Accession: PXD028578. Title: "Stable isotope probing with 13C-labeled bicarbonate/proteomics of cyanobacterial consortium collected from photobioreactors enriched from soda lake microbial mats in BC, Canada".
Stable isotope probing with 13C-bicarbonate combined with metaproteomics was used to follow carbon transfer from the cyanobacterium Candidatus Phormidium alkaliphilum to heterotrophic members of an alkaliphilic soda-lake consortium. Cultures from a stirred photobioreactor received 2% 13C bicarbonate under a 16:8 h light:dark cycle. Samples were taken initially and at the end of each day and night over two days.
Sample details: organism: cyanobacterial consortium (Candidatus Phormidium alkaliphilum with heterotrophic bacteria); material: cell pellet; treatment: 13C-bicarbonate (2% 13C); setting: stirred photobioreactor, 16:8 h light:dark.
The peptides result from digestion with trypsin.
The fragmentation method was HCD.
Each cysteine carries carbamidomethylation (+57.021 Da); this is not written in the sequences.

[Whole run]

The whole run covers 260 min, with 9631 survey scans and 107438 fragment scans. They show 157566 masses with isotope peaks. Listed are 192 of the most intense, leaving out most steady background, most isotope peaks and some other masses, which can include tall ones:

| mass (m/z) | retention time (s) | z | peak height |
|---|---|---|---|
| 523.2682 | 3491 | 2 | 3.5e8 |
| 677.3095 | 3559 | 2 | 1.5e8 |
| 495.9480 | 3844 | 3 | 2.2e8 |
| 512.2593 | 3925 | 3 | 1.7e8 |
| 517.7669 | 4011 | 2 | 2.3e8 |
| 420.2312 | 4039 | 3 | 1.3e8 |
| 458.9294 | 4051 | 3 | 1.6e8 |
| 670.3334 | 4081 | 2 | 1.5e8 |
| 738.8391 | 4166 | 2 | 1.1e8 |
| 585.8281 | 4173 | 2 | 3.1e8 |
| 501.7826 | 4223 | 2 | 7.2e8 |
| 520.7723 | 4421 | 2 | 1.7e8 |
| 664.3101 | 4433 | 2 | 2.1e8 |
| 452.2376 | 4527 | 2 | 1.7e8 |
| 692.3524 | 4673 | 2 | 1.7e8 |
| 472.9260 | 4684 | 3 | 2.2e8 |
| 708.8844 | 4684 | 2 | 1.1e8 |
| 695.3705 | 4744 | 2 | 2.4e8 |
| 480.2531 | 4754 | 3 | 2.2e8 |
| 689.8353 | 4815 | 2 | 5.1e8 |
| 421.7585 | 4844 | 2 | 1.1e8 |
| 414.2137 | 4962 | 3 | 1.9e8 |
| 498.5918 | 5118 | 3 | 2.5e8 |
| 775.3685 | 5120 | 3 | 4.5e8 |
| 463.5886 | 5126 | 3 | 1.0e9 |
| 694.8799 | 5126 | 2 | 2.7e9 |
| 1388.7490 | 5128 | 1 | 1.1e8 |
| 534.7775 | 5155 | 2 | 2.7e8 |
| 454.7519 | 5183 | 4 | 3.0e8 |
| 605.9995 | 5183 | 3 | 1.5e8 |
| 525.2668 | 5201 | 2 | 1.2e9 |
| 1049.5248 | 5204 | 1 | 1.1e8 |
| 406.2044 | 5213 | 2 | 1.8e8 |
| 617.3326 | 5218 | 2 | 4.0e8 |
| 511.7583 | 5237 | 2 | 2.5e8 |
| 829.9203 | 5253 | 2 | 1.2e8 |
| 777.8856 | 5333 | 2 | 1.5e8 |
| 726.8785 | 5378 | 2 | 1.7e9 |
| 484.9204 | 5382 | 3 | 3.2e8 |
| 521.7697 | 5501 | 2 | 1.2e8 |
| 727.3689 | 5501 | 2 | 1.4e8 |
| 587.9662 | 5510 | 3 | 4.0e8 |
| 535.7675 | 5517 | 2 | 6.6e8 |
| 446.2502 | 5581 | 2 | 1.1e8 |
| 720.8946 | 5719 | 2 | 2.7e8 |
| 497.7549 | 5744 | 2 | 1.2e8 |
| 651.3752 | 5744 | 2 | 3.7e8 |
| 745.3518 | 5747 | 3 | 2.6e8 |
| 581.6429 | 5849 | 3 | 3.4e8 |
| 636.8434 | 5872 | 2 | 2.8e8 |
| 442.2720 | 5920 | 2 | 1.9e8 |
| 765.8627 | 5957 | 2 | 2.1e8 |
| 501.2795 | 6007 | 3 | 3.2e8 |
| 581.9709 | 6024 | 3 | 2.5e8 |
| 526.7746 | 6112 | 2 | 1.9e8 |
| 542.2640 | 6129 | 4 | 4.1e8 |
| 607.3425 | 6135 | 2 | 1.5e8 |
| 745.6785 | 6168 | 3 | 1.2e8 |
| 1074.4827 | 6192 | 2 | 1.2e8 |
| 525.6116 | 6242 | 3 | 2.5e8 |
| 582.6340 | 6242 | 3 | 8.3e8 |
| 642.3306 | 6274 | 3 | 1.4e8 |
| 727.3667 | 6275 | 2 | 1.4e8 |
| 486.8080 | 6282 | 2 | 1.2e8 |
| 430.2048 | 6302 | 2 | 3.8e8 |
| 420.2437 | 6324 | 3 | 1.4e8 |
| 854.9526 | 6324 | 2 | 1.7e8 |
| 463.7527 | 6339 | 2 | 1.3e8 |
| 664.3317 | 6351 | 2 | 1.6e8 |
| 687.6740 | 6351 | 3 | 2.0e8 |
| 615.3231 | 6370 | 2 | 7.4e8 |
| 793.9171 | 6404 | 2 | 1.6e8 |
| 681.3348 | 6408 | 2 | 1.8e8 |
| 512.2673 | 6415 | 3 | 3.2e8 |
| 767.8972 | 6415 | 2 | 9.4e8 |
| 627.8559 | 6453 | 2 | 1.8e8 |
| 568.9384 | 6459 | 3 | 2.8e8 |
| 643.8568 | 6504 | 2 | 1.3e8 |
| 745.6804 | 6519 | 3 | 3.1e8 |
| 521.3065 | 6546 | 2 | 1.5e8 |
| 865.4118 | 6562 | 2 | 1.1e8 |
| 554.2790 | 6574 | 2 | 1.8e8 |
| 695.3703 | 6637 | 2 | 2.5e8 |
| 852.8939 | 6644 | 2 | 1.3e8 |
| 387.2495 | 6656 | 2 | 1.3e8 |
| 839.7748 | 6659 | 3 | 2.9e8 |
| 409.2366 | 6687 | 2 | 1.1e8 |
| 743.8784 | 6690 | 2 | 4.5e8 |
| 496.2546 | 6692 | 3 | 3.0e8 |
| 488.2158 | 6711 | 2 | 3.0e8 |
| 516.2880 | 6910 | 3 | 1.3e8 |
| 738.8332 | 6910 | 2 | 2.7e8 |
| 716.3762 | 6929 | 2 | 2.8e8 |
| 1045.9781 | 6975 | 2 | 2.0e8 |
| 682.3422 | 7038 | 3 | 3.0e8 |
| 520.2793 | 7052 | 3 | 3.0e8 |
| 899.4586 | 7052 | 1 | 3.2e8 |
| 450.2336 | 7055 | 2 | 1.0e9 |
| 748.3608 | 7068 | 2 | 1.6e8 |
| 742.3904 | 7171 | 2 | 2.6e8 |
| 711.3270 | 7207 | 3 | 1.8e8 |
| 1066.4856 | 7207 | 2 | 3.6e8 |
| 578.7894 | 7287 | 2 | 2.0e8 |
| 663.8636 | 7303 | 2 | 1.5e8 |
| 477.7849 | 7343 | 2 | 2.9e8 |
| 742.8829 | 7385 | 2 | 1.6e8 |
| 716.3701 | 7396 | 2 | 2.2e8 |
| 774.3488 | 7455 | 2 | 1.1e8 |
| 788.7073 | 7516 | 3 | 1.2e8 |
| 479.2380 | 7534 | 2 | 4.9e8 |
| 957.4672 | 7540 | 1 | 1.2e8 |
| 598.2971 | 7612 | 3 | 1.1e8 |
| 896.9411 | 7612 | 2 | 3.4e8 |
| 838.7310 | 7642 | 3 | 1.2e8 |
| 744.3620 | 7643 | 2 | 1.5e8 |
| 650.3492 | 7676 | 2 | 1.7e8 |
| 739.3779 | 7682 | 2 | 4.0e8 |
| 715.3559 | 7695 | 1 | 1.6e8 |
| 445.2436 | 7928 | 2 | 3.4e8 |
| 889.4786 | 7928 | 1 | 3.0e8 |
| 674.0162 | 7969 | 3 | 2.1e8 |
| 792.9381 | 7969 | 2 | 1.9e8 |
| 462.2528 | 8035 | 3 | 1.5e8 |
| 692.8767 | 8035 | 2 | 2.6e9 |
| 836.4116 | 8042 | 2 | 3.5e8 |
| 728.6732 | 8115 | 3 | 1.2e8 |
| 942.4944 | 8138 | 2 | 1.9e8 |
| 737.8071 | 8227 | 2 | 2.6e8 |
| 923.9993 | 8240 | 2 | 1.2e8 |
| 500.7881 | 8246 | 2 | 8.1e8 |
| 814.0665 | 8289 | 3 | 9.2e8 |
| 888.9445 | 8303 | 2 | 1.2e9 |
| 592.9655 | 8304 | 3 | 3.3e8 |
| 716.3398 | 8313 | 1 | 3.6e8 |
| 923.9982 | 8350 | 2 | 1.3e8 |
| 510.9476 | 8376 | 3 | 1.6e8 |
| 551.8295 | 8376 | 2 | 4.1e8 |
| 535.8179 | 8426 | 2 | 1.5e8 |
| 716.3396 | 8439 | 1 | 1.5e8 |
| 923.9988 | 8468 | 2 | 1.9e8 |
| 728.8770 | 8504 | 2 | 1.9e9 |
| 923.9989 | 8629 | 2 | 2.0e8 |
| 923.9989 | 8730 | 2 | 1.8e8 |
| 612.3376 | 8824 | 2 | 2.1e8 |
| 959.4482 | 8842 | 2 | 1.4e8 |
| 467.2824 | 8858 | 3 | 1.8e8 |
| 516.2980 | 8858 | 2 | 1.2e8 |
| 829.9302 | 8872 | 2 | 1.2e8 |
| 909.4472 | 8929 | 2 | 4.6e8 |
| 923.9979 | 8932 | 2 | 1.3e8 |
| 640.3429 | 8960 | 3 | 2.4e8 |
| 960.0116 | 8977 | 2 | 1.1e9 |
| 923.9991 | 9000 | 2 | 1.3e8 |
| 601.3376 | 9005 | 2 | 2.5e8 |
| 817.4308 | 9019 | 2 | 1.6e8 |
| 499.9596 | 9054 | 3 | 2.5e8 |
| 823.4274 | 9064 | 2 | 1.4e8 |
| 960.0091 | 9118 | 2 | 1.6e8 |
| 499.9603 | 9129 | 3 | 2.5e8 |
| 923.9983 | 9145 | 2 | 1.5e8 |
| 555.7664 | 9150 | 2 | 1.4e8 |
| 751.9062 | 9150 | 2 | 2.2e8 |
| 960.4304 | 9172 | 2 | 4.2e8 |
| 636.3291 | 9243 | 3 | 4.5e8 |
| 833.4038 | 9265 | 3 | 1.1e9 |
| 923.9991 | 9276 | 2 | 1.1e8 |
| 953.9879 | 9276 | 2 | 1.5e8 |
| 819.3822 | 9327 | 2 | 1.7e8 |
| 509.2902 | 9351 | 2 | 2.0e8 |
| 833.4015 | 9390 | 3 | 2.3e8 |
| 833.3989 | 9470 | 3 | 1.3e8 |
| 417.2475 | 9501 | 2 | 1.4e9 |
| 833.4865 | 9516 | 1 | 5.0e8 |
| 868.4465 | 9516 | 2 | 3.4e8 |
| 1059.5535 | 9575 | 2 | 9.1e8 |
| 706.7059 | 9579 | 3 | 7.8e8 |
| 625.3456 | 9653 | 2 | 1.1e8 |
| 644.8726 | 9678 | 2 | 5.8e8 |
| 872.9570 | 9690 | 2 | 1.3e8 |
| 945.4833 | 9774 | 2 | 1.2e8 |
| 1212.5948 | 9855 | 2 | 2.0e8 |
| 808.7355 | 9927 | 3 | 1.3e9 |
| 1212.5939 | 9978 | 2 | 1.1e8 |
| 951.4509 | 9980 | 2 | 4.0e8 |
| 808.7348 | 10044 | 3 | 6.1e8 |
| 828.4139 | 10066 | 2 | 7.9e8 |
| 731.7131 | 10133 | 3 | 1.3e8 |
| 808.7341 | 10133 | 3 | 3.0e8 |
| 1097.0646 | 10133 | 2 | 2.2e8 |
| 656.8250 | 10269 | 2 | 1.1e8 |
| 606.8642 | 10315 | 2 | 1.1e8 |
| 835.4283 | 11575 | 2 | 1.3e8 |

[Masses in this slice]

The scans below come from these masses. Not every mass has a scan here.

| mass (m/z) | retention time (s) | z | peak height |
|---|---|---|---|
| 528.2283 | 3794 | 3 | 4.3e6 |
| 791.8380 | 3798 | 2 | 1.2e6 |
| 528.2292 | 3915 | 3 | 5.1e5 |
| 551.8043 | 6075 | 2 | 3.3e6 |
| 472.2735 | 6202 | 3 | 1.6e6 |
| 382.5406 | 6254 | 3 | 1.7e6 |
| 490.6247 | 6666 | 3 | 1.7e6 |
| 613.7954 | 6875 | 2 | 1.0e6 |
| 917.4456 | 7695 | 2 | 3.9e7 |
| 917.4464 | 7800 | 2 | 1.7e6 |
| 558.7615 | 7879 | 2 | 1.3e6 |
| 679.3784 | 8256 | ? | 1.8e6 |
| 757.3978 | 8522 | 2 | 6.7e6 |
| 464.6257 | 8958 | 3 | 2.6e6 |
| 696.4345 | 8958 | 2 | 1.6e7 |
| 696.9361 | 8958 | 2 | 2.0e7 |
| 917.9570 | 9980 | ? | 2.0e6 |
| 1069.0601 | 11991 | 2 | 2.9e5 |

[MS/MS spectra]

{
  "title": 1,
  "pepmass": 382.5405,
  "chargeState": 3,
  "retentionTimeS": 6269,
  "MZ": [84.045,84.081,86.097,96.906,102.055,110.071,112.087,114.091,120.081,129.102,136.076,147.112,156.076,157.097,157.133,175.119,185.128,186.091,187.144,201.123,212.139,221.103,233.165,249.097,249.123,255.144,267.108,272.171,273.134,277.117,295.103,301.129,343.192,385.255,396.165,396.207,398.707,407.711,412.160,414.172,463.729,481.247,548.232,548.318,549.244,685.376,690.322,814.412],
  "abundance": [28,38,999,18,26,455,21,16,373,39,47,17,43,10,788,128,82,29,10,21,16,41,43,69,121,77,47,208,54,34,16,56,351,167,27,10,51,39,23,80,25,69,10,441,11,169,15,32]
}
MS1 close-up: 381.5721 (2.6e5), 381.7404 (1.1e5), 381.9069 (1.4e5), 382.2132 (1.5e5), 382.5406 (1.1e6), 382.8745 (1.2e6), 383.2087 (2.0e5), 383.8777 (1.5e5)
Ions assigned:
84.045 imm(E-H2O)
86.097 imm(L/I)
102.055 imm(E)
110.071 imm(H)
112.087 imm(R-NH3)
120.081 imm(F)
136.076 imm(Y)
157.133 a2+
175.119 y1+
185.128 b2+
249.097 internal-EH-H2O
249.123 internal-FE-CO
255.144 y2-NH3+
267.108 internal-EH
272.171 y2+
273.134 internal-HY-CO
277.117 internal-FE
301.129 internal-HY
343.192 y5++
385.255 y3+
398.707 y6-H2O++
407.711 y6++
481.247 y7++
548.318 y4+
685.376 y5+
814.412 y6+
Plausible peptides:
1. AIFEHYLPR (99%)

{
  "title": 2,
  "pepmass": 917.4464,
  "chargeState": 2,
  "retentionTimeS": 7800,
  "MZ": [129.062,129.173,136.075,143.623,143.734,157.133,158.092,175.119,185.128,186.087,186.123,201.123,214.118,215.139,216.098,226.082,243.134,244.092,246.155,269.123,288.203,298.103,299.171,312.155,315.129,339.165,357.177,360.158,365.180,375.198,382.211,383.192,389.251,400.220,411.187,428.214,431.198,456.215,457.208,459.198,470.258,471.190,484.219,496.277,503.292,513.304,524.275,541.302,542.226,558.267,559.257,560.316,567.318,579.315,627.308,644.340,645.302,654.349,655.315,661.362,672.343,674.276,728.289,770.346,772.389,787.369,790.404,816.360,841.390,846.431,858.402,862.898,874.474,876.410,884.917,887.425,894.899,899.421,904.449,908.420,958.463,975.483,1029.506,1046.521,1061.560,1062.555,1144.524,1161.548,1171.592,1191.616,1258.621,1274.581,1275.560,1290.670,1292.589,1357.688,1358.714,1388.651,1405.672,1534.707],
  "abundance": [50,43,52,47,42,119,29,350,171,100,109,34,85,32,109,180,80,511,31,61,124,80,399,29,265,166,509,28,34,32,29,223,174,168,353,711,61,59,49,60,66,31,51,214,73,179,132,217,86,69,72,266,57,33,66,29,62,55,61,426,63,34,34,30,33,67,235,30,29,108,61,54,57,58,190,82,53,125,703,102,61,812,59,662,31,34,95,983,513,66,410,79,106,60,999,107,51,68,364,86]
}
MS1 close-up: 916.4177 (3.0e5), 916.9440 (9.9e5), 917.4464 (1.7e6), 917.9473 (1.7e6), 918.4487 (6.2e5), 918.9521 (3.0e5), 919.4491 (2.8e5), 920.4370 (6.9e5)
Ions assigned:
157.133 a2+
158.092 y1-NH3+
175.119 y1+
185.128 b2+
186.087 internal-AN
215.139 internal-TI
216.098 internal-NT
226.082 internal-NE-H2O
243.134 internal-EL
244.092 internal-NE
288.203 y2+
299.171 b3+
315.129 internal-ANE
339.165 internal-NEL-H2O
357.177 internal-NEL
360.158 internal-LMD
389.251 y3+
400.220 a4+
411.187 b4-NH3+
428.214 b4+
431.198 internal-LMDA
503.292 y4+
513.304 a5+
524.275 b5-NH3+
541.302 b5+
560.316 y5+
644.340 y6-NH3+
655.315 b6-NH3+
661.362 y6+
672.343 b6+
772.389 y7-H2O+
787.369 b7+
790.404 y7+
858.402 b8+
887.425 y8-NH3+
904.449 y8+
958.463 y9-NH3+
975.483 y9+
1046.521 y10+
1144.524 y11-NH3+
1161.548 y11+
1274.581 y12-H2O+
1275.560 y12-NH3+
1292.589 y12+
1388.651 y13-NH3+
1405.672 y13+
1534.707 y14+
Plausible peptides:
1. LANELMDAANETGNTIR selected as M+1 (90%)

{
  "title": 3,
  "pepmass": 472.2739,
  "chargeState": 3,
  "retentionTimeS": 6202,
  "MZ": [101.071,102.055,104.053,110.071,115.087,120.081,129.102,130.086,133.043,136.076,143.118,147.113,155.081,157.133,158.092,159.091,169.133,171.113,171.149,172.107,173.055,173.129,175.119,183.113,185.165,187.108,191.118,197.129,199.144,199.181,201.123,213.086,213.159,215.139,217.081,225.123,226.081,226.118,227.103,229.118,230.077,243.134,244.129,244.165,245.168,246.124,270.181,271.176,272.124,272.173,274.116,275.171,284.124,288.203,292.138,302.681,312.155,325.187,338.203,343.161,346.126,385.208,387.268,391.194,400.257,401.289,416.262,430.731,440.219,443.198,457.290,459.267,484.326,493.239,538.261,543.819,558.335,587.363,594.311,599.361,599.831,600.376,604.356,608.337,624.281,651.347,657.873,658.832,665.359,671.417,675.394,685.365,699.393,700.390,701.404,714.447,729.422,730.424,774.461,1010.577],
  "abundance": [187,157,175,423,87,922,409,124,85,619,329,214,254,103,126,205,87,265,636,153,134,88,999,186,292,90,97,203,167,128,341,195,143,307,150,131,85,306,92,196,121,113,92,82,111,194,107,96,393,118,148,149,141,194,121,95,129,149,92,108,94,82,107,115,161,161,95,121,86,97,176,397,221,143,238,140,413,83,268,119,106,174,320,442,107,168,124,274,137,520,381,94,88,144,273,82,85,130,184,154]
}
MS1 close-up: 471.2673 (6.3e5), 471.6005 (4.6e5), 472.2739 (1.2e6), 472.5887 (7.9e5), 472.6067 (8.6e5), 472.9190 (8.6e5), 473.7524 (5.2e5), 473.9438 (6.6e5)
Ions assigned:
102.055 imm(E)
158.092 y1-NH3+
171.149 a2+
175.119 y1+
199.144 b2+
430.731 y7++
543.819 y9++
608.337 y10++
657.873 y11++
685.365 y5-NH3+
Plausible peptides:
1. VVEILSAEEIRR selected as M+1 (80%)

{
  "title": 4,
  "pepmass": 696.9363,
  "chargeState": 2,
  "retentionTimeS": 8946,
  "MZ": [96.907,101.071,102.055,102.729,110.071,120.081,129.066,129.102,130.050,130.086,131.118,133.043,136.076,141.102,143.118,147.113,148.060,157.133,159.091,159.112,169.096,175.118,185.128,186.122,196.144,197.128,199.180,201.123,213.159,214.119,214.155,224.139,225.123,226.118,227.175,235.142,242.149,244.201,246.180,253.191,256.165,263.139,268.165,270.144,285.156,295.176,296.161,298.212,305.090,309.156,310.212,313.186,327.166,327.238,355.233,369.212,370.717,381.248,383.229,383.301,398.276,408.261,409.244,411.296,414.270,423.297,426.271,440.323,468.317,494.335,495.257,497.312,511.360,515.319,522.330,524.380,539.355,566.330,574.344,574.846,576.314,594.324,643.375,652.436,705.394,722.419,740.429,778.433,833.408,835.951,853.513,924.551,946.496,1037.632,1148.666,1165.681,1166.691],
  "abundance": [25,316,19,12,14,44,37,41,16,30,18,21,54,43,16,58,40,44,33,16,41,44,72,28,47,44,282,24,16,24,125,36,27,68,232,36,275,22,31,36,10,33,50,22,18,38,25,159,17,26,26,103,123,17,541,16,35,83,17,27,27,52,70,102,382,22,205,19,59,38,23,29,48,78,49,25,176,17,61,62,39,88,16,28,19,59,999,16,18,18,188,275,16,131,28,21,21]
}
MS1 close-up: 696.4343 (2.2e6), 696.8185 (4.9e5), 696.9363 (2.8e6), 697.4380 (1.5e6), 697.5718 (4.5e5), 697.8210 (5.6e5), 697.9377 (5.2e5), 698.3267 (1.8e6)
Ions assigned:
101.071 imm(Q)
129.102 y1-H2O+
130.086 y1-NH3+
141.102 internal-PA-CO
147.113 y1+
157.133 internal-IA-CO
169.096 internal-PA
185.128 internal-IA
199.180 a2+
214.155 internal-LQ-CO
226.118 internal-PQ
227.175 b2+
242.149 internal-LQ
246.180 y2+
268.165 internal-PAV
270.144 internal-TPA
298.212 internal-IAI
309.156 internal-PQT-H2O
313.186 y6-H2O++
327.166 internal-PQT
327.238 a3+
355.233 b3+
369.212 internal-TPAV
370.717 y7++
414.270 y4+
426.271 internal-LQIA
440.323 a4+
468.317 b4+
495.257 internal-PQTPA
497.312 y5-H2O+
511.360 a5+
515.319 y5+
522.330 b5-NH3+
539.355 b5+
574.344 y11-H2O++
574.846 y11-H2O++ isotope
594.324 internal-PQTPAV
643.375 y6+
652.436 b6+
722.419 y7-H2O+
740.429 y7+
853.513 y8+
924.551 y9+
1037.632 y10+
1148.666 y11-NH3+
1165.681 y11+
1166.691 y11+ isotope
Plausible peptides:
1. ILQIAIPQTPAVK selected as M+1 (99%)

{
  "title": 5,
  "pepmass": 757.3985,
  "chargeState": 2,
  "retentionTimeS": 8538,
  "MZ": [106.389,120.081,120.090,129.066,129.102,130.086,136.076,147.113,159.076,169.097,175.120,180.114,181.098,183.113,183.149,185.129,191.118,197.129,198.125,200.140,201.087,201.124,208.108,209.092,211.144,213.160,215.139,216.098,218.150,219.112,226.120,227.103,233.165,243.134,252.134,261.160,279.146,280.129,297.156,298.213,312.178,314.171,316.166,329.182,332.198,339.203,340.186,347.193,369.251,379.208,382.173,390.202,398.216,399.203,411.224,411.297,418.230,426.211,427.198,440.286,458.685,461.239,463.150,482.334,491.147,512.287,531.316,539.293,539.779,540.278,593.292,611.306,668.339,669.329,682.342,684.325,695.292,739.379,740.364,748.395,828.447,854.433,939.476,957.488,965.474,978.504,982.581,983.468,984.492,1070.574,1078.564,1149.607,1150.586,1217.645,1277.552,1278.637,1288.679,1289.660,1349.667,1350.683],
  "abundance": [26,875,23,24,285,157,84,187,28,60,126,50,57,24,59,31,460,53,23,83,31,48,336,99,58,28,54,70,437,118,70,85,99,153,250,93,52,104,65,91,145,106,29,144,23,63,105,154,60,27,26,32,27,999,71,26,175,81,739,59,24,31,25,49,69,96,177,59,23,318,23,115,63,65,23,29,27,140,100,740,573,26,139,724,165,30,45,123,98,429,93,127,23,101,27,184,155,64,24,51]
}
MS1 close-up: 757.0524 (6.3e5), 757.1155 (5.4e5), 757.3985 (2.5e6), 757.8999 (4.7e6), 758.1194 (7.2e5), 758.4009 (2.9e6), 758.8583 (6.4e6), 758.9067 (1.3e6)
Ions assigned:
120.081 imm(F)
129.102 y1-H2O+
130.086 y1-NH3+
147.113 y1+
169.097 internal-PA
185.129 internal-LA
191.118 internal-AF-CO
198.125 a2+
200.140 y2-H2O+
201.087 internal-EA
201.124 y2-NH3+
208.108 b2-H2O+
209.092 b2-NH3+
215.139 internal-LE-CO
218.150 y2+
219.112 internal-AF
226.120 b2+
227.103 internal-PE
233.165 internal-FL-CO
243.134 internal-LE
261.160 internal-FL
279.146 b3-H2O+
280.129 b3-NH3+
297.156 b3+
314.171 internal-LEA
316.166 internal-PAF
329.182 y3-H2O+
332.198 internal-AFL
340.186 internal-PEL
347.193 y3+
379.208 y7++
390.202 internal-FLE
411.224 internal-LEAP
418.230 y4+
426.211 b4-H2O+
427.198 b4-NH3+
461.239 internal-AFLE
531.316 y5+
539.293 b5-H2O+
540.278 b5-NH3+
611.306 internal-PELAEA
668.339 b6-H2O+
669.329 b6-NH3+
739.379 b7-H2O+
740.364 b7-NH3+
748.395 prec-H2O++
828.447 y8+
854.433 b8+
939.476 y9-H2O+
957.488 y9+
965.474 b9-H2O+
1070.574 y10+
1078.564 b10-H2O+
1150.586 b11-NH3+
1217.645 y11+
1278.637 b12-H2O+
1288.679 y12+
1349.667 b13-H2O+
Plausible peptides:
1. QPAFLEAPELAEAK (99%)

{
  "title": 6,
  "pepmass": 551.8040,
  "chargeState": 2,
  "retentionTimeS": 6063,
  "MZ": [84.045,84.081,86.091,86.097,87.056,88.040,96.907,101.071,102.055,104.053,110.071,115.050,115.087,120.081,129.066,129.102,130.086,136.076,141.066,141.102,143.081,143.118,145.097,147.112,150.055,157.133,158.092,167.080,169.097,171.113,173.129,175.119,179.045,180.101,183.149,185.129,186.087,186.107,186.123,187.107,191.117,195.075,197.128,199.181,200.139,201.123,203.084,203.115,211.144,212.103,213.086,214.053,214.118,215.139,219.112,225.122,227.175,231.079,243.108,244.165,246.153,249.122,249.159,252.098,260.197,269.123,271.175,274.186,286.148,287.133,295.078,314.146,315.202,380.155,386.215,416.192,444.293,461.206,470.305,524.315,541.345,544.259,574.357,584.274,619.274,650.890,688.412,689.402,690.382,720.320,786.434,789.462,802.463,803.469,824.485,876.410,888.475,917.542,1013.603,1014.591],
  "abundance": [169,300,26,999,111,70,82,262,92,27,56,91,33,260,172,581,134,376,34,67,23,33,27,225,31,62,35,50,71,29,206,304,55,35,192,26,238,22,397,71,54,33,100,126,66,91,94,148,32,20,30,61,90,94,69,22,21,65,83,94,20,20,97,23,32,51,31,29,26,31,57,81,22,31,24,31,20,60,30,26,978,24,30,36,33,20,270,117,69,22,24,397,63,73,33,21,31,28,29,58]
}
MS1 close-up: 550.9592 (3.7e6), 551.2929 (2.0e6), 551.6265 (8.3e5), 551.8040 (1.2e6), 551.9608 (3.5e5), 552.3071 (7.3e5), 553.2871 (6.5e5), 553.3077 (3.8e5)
Ions assigned:
84.045 imm(Q-NH3)
86.097 imm(L/I)
101.071 a2+
120.081 imm(F)
129.066 b2+
158.092 a3+
175.119 y1+
186.087 b3+
243.108 internal-GGQ
269.123 internal-GQT-H2O
271.175 y5++
274.186 y2+
286.148 a4+
287.133 internal-GQT
314.146 b4+
444.293 y4+
524.315 y5-NH3+
541.345 y5+
688.412 y6+
789.462 y7+
Plausible peptides:
1. AGGQTFPGLVR (99%)

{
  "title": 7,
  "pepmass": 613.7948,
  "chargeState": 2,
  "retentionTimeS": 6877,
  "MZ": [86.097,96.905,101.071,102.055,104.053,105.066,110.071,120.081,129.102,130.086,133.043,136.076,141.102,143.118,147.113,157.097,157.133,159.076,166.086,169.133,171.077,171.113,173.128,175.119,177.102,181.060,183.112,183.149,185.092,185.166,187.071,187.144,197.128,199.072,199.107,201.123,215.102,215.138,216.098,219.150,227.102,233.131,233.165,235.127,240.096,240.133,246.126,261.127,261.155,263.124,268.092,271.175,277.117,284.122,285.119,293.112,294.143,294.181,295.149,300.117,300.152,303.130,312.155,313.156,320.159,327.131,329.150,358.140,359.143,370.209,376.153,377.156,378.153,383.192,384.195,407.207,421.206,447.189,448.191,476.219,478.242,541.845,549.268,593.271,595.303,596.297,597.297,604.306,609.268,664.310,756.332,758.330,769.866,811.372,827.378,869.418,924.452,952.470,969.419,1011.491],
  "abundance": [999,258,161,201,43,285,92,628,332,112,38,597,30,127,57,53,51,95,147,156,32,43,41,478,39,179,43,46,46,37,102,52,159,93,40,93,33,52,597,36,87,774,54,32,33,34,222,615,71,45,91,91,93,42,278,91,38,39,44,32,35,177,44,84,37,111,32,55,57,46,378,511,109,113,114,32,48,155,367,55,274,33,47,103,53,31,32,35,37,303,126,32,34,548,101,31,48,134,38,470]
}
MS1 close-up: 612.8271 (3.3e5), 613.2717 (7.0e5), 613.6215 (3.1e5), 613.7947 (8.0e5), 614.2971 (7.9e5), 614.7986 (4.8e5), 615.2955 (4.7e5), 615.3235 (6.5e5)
Ions assigned:
86.097 imm(L/I)
101.071 imm(Q)
104.053 imm(M)
120.081 imm(F)
175.119 y1+
199.072 b2-NH3+
216.098 b2+
285.119 b3-H2O+
303.130 b3+
407.207 y3+
478.242 y4+
593.271 y5+
664.310 y6+
811.372 y7+
924.452 y8+
1011.491 y9+
Plausible peptides:
1. SQSLFADAMTR (99%)

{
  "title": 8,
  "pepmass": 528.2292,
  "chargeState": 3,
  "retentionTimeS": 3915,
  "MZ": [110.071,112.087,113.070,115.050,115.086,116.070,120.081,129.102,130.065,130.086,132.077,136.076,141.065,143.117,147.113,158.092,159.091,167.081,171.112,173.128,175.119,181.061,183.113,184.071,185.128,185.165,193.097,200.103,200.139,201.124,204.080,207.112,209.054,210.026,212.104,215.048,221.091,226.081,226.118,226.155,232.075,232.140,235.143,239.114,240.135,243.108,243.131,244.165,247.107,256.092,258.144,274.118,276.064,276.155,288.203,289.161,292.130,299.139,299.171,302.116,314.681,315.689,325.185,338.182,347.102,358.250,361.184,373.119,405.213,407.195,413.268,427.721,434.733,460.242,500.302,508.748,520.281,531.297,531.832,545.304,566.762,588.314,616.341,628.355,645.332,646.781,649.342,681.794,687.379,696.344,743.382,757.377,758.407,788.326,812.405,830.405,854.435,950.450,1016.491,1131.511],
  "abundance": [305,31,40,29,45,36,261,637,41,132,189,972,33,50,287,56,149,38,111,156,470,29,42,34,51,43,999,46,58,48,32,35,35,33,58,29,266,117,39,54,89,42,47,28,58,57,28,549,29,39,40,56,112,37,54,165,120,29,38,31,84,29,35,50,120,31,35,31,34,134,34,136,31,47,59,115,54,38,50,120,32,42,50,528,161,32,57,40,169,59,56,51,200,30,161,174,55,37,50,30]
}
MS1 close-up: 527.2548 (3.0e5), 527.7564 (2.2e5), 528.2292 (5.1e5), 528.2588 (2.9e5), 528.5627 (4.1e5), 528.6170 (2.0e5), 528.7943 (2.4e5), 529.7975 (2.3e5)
Ions assigned:
112.087 imm(R-NH3)
115.050 internal-GG
136.076 imm(Y)
158.092 y1-NH3+
159.091 imm(W)
175.119 y1+
193.097 a2+
204.080 internal-AC-CO
212.104 internal-PN
221.091 b2+
232.075 internal-AC
232.140 y2+
274.118 b3-H2O+
276.064 internal-CD
289.161 y3+
292.130 b3+
302.116 internal-DW
314.681 y6++
347.102 internal-ACD
407.195 y8-NH3++
508.748 y9++
531.297 y5+
628.355 y6+
681.794 y12++
743.382 y7+
812.405 y8-H2O+
830.405 y8+
1016.491 y9+
1131.511 y10+
Plausible peptides:
1. GYACDWSDPNKGGR (99%)

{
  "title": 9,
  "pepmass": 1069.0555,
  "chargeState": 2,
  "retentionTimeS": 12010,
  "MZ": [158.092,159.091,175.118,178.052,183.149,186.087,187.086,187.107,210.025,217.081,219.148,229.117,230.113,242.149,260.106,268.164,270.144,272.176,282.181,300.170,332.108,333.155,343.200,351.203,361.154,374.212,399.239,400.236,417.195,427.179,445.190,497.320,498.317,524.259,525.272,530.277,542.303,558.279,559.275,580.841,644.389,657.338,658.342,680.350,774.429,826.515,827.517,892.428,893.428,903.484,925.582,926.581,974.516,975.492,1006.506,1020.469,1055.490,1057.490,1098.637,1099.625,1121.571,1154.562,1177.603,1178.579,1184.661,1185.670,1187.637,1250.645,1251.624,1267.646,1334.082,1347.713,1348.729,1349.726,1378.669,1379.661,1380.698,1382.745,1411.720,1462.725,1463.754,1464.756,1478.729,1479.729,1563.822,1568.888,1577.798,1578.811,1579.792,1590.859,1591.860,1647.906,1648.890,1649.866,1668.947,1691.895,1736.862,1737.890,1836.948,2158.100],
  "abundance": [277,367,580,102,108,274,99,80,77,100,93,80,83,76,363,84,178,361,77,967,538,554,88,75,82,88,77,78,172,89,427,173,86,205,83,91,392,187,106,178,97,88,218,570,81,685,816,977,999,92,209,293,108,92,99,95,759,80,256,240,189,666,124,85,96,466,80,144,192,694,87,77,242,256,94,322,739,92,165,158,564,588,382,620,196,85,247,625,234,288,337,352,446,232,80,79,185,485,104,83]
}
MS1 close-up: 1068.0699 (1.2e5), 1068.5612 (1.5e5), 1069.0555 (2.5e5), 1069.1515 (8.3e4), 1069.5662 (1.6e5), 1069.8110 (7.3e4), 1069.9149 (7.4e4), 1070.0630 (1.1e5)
Ions assigned:
158.092 y1-NH3+
159.091 imm(W)
175.118 y1+
260.106 b2+
268.164 internal-GPI
333.155 a3+
361.154 b3+
524.259 y3+
680.350 y5+
892.428 y7+
893.428 y7+ isotope
1055.490 y8+
1154.562 y9+
1267.646 y10+
1590.859 y13+
1591.860 y13+ isotope
Plausible peptides:
1. VCTQGPILLVYPDGVWYR selected as M+1 (99%)

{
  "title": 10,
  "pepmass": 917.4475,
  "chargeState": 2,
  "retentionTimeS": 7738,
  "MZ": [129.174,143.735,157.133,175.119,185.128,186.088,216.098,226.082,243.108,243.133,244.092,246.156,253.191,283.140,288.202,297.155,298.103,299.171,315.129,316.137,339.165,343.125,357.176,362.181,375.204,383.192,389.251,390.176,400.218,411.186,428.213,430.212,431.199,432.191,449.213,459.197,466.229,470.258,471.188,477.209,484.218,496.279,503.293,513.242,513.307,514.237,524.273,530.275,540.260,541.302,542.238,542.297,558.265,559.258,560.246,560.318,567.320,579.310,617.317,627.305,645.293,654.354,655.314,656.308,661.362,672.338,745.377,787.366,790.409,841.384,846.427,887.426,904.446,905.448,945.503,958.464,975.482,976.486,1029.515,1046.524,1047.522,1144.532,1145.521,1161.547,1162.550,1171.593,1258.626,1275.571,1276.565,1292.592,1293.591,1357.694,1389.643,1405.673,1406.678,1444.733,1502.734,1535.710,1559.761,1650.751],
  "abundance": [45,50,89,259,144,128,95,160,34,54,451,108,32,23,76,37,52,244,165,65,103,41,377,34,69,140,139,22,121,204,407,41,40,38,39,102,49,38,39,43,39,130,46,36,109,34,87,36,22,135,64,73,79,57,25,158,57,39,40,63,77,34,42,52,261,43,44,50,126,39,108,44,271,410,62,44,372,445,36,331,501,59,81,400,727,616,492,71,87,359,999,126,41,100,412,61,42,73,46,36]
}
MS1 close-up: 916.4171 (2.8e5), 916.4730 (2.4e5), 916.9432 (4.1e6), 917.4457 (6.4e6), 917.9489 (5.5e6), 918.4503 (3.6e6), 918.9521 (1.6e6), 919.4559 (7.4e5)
Ions assigned:
175.119 y1+
246.156 y2+
362.181 a5+
390.176 b5+
449.213 a6+
459.197 b6-H2O+
477.209 b6+
558.265 b7-H2O+
645.293 b8-H2O+
745.377 y6+
846.427 y7+
945.503 y8+
1171.593 y10+
1258.626 y11+
1357.694 y12+
1444.733 y13+
Plausible peptides:
1. GAFGGSVSPEVTQEIEAR (90%)
Looks chimeric with: LANELMDAANETGNTIR, charge 2, m/z 916.94; its peaks: b2+ 185.128, y2+ 288.202, b3+ 299.171, y3+ 389.251, b4+ 428.213, y4+ 503.293, y5+ 560.318, y6+ 661.362, b6+ 672.338, b7+ 787.366, y7+ 790.409, y8+ 904.446, y9+ 975.482, y10+ 1046.524, y11+ 1161.547, y12+ 1292.592, y13+ 1405.673

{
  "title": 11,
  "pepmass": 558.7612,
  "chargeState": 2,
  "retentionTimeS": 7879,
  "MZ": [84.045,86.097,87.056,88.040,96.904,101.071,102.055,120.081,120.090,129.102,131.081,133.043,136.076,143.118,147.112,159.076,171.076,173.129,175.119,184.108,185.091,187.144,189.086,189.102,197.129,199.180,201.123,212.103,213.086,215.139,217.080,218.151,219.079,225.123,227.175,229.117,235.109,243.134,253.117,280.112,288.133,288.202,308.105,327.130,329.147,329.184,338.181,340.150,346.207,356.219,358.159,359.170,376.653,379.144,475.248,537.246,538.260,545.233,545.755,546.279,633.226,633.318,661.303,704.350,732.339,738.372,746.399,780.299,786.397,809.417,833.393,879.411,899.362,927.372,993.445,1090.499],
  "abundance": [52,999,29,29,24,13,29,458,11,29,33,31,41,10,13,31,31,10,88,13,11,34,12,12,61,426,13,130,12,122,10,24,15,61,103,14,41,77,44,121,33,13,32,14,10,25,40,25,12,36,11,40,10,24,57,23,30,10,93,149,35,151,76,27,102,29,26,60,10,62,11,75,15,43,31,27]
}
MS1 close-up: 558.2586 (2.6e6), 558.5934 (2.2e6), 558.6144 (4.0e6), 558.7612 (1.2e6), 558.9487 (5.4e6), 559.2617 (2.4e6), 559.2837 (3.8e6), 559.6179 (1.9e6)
Ions assigned:
86.097 imm(L/I)
88.040 imm(D)
120.081 imm(F)
133.043 a1+
175.119 y1+
280.112 a2+
308.105 b2+
379.144 b3+
538.260 y4+
738.372 y6+
809.417 y7+
Plausible peptides:
1. CFASIFTDR (60%)
2. CFASLFTDR (15%)
I/L variants: identical fragment masses.

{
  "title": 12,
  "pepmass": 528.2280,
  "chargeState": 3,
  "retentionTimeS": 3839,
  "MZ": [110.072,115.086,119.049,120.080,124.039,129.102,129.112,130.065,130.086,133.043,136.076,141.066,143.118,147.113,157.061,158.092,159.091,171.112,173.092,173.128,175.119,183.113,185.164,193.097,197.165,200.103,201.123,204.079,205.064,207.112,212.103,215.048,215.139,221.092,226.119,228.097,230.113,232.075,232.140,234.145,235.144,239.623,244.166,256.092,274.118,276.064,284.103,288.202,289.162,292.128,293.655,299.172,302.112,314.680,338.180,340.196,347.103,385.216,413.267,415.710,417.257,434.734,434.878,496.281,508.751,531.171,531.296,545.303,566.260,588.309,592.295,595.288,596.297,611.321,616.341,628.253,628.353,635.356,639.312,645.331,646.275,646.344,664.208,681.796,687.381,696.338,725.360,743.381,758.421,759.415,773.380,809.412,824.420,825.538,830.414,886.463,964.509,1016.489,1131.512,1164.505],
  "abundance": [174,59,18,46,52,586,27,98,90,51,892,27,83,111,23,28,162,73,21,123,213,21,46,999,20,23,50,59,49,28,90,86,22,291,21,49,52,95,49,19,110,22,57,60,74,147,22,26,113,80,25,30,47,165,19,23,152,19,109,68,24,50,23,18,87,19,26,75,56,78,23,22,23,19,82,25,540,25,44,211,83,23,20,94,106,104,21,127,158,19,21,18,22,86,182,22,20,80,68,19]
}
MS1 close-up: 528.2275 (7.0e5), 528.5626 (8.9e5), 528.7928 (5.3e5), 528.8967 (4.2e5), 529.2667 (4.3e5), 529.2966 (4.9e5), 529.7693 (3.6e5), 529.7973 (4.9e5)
The same precursor as scan 8. Shared peaks include that scan's y6+, y6++, y7+, y8+, y9+, y9++, y10+ and y12++.
Ions assigned:
129.112 imm(R)
133.043 imm(C(cam))
136.076 imm(Y)
158.092 y1-NH3+
159.091 imm(W)
175.119 y1+
193.097 a2+
204.079 internal-AC-CO
212.103 internal-PN
221.092 b2+
232.075 internal-AC
232.140 y2+
274.118 b3-H2O+
276.064 internal-CD
289.162 y3+
292.128 b3+
302.112 internal-DW
314.680 y6++
340.196 internal-PNK
347.103 internal-ACD
415.710 y8++
417.257 y4+
508.751 y9++
531.296 y5+
566.260 y10++
611.321 y6-NH3+
628.353 y6+
646.275 y11++
681.796 y12++
743.381 y7+
830.414 y8+
1016.489 y9+
1131.512 y10+
Plausible peptides:
1. GYACDWSDPNKGGR (99%)

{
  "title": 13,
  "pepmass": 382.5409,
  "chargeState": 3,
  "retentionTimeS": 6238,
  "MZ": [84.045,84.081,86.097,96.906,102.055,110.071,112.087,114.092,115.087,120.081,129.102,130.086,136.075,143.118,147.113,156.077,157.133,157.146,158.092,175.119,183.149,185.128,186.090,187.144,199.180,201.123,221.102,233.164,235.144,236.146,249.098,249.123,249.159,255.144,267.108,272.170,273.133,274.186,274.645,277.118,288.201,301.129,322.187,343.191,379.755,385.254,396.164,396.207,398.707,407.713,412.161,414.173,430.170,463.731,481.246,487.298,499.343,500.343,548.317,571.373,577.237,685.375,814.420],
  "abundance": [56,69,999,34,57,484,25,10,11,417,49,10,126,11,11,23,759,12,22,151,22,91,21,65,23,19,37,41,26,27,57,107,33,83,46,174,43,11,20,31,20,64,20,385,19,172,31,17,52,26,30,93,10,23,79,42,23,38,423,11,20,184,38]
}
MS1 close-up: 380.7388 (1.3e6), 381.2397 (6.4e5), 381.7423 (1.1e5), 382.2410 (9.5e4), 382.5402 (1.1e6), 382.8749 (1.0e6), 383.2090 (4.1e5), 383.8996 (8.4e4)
The same precursor as scan 1. The peaks in common include that scan's y2+, y3+, y4+, y5+, y5++, y6+, y6++ and y7++.
Ions assigned:
84.045 imm(E-H2O)
86.097 imm(L/I)
102.055 imm(E)
110.071 imm(H)
112.087 imm(R-NH3)
120.081 imm(F)
136.075 imm(Y)
157.133 a2+
158.092 y1-NH3+
175.119 y1+
185.128 b2+
249.098 internal-EH-H2O
249.123 internal-FE-CO
255.144 y2-NH3+
267.108 internal-EH
272.170 y2+
273.133 internal-HY-CO
277.118 internal-FE
301.129 internal-HY
343.191 y5++
385.254 y3+
396.164 internal-FEH-H2O
398.707 y6-H2O++
407.713 y6++
412.161 internal-EHY-H2O
414.173 internal-FEH
430.170 internal-EHY
481.246 y7++
548.317 y4+
577.237 internal-FEHY
685.375 y5+
814.420 y6+
Plausible peptides:
1. AIFEHYLPR (99%)

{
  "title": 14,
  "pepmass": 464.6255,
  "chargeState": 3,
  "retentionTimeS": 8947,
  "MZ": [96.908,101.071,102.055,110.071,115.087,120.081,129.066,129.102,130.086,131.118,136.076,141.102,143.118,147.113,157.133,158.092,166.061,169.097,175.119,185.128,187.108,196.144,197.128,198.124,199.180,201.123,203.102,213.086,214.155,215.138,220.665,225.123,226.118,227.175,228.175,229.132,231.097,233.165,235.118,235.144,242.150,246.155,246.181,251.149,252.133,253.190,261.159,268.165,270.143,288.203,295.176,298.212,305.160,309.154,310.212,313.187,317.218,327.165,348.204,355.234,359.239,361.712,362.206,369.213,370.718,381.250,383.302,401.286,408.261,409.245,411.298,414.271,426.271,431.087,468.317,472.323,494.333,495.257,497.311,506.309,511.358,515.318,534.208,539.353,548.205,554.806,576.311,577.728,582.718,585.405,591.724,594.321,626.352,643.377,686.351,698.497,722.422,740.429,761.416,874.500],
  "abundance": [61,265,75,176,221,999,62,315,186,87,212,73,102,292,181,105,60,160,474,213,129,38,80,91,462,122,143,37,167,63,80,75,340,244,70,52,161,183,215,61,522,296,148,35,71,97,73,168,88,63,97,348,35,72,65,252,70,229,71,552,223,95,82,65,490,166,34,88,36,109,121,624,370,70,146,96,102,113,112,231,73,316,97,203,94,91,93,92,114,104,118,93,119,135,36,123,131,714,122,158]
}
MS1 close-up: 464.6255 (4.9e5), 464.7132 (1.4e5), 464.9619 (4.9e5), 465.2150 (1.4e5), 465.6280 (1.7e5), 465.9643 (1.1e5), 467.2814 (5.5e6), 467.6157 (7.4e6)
Ions assigned:
101.071 imm(Q)
129.102 y1-H2O+
130.086 y1-NH3+
147.113 y1+
199.180 a2+
227.175 b2+
246.181 y2+
252.133 internal-TPA-H2O
268.165 internal-PAV
270.143 internal-TPA
298.212 internal-IAI
309.154 internal-PQT-H2O
313.187 y6-H2O++
317.218 y3+
327.165 internal-PQT
355.234 b3+
361.712 y7-H2O++
362.206 y7-NH3++
369.213 internal-TPAV
370.718 y7++
414.271 y4+
426.271 internal-LQIA
468.317 b4+
495.257 internal-PQTPA
497.311 y5-H2O+
511.358 a5+
515.318 y5+
539.353 b5+
594.321 internal-PQTPAV
626.352 y6-NH3+
643.377 y6+
722.422 y7-H2O+
740.429 y7+
Plausible peptides:
1. ILQIAIPQTPAVK (99%)

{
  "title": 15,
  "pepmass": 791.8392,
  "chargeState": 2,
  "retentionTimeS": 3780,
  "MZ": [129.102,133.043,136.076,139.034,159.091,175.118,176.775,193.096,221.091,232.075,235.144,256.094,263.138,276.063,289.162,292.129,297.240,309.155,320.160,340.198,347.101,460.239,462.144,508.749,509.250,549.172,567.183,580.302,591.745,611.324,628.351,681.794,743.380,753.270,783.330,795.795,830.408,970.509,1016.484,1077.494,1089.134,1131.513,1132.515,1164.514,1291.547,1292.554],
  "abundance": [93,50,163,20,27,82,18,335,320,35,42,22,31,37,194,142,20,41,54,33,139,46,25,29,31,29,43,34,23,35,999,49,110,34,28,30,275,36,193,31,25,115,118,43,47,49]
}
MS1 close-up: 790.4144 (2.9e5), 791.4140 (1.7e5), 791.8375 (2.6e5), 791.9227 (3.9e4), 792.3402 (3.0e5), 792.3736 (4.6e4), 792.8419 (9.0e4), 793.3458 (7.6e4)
Same neutral mass as scan 12, in a different charge state. Recurring here: scan 12's y3+, y6+, y7+, y8+, y9+, y9++, y10+ and y12++.
Ions assigned:
133.043 imm(C(cam))
136.076 imm(Y)
159.091 imm(W)
175.118 y1+
193.096 a2+
221.091 b2+
232.075 internal-AC
276.063 internal-CD
289.162 y3+
292.129 b3+
340.198 internal-PNK
347.101 internal-ACD
462.144 internal-CDW
508.749 y9++
509.250 y9++ isotope
549.172 b5-H2O+
567.183 b5+
611.324 y6-NH3+
628.351 y6+
681.794 y12++
743.380 y7+
753.270 b6+
783.330 prec-NH3++
830.408 y8+
1016.484 y9+
1131.513 y10+
1132.515 y10+ isotope
1291.547 y11+
1292.554 y11+ isotope
Plausible peptides:
1. GYACDWSDPNKGGR (99%)

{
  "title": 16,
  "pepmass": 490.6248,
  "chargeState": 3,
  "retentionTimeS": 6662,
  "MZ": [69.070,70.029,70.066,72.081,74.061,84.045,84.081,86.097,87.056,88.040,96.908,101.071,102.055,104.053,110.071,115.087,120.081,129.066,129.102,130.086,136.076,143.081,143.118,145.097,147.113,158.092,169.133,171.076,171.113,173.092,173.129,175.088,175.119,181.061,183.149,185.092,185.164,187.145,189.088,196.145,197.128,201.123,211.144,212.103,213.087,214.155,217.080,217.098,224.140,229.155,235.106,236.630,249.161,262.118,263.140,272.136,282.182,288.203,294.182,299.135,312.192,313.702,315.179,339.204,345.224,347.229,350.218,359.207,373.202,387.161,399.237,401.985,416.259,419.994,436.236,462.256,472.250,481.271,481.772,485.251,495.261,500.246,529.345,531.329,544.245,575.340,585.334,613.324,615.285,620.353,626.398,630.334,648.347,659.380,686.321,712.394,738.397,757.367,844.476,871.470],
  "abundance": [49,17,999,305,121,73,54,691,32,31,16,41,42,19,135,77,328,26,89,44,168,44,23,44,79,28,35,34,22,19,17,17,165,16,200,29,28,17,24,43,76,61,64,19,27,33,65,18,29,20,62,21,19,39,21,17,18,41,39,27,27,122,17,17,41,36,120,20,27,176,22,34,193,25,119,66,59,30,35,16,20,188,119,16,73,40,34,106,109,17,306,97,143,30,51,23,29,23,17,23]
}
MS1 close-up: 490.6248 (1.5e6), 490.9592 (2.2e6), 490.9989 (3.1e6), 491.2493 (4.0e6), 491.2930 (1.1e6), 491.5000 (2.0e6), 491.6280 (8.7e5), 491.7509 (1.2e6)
Ions assigned:
70.066 imm(P)
72.081 imm(V)
86.097 imm(L/I)
87.056 imm(N)
101.071 internal-AG-CO
110.071 imm(H)
129.066 internal-AG
143.118 internal-GL-CO
158.092 y1-NH3+
169.133 internal-PV-CO
171.113 internal-GL
175.119 y1+
183.149 internal-PL-CO
185.092 internal-SP
185.164 a2+
197.128 internal-PV
211.144 internal-PL
212.103 internal-PN
224.140 b4++
282.182 internal-PLA
288.203 y2+
294.182 internal-PVP
299.135 internal-PNS
313.702 y6++
339.204 internal-PLAG
345.224 y3+
350.218 b3+
373.202 b7++
399.237 y4-NH3+
416.259 y4+
462.256 b9-H2O++
529.345 y5+
620.353 y12-H2O++
626.398 y6+
630.334 b6-H2O+
648.347 b6+
Plausible peptides:
1. VLHPNSPVPLAGLR (99%)

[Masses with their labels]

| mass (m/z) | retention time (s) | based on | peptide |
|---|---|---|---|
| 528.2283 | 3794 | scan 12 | GYACDWSDPNKGGR |
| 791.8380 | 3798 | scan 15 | GYACDWSDPNKGGR |
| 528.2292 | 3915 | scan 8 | GYACDWSDPNKGGR |
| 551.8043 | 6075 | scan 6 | AGGQTFPGLVR |
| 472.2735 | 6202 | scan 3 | VVEILSAEEIRR selected as M+1 (uncertain) |
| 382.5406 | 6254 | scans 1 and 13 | AIFEHYLPR |
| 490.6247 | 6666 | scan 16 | VLHPNSPVPLAGLR |
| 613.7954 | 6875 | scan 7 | SQSLFADAMTR |
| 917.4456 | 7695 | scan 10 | GAFGGSVSPEVTQEIEAR |
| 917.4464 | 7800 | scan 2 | LANELMDAANETGNTIR selected as M+1 |
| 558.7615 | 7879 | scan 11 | CFASIFTDR (uncertain) |
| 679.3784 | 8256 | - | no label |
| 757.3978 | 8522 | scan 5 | QPAFLEAPELAEAK |
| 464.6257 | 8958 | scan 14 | ILQIAIPQTPAVK |
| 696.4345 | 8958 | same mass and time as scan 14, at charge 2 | ILQIAIPQTPAVK |
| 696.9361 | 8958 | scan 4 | ILQIAIPQTPAVK selected as M+1 |
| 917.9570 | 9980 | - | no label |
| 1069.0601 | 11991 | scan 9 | VCTQGPILLVYPDGVWYR selected as M+1 |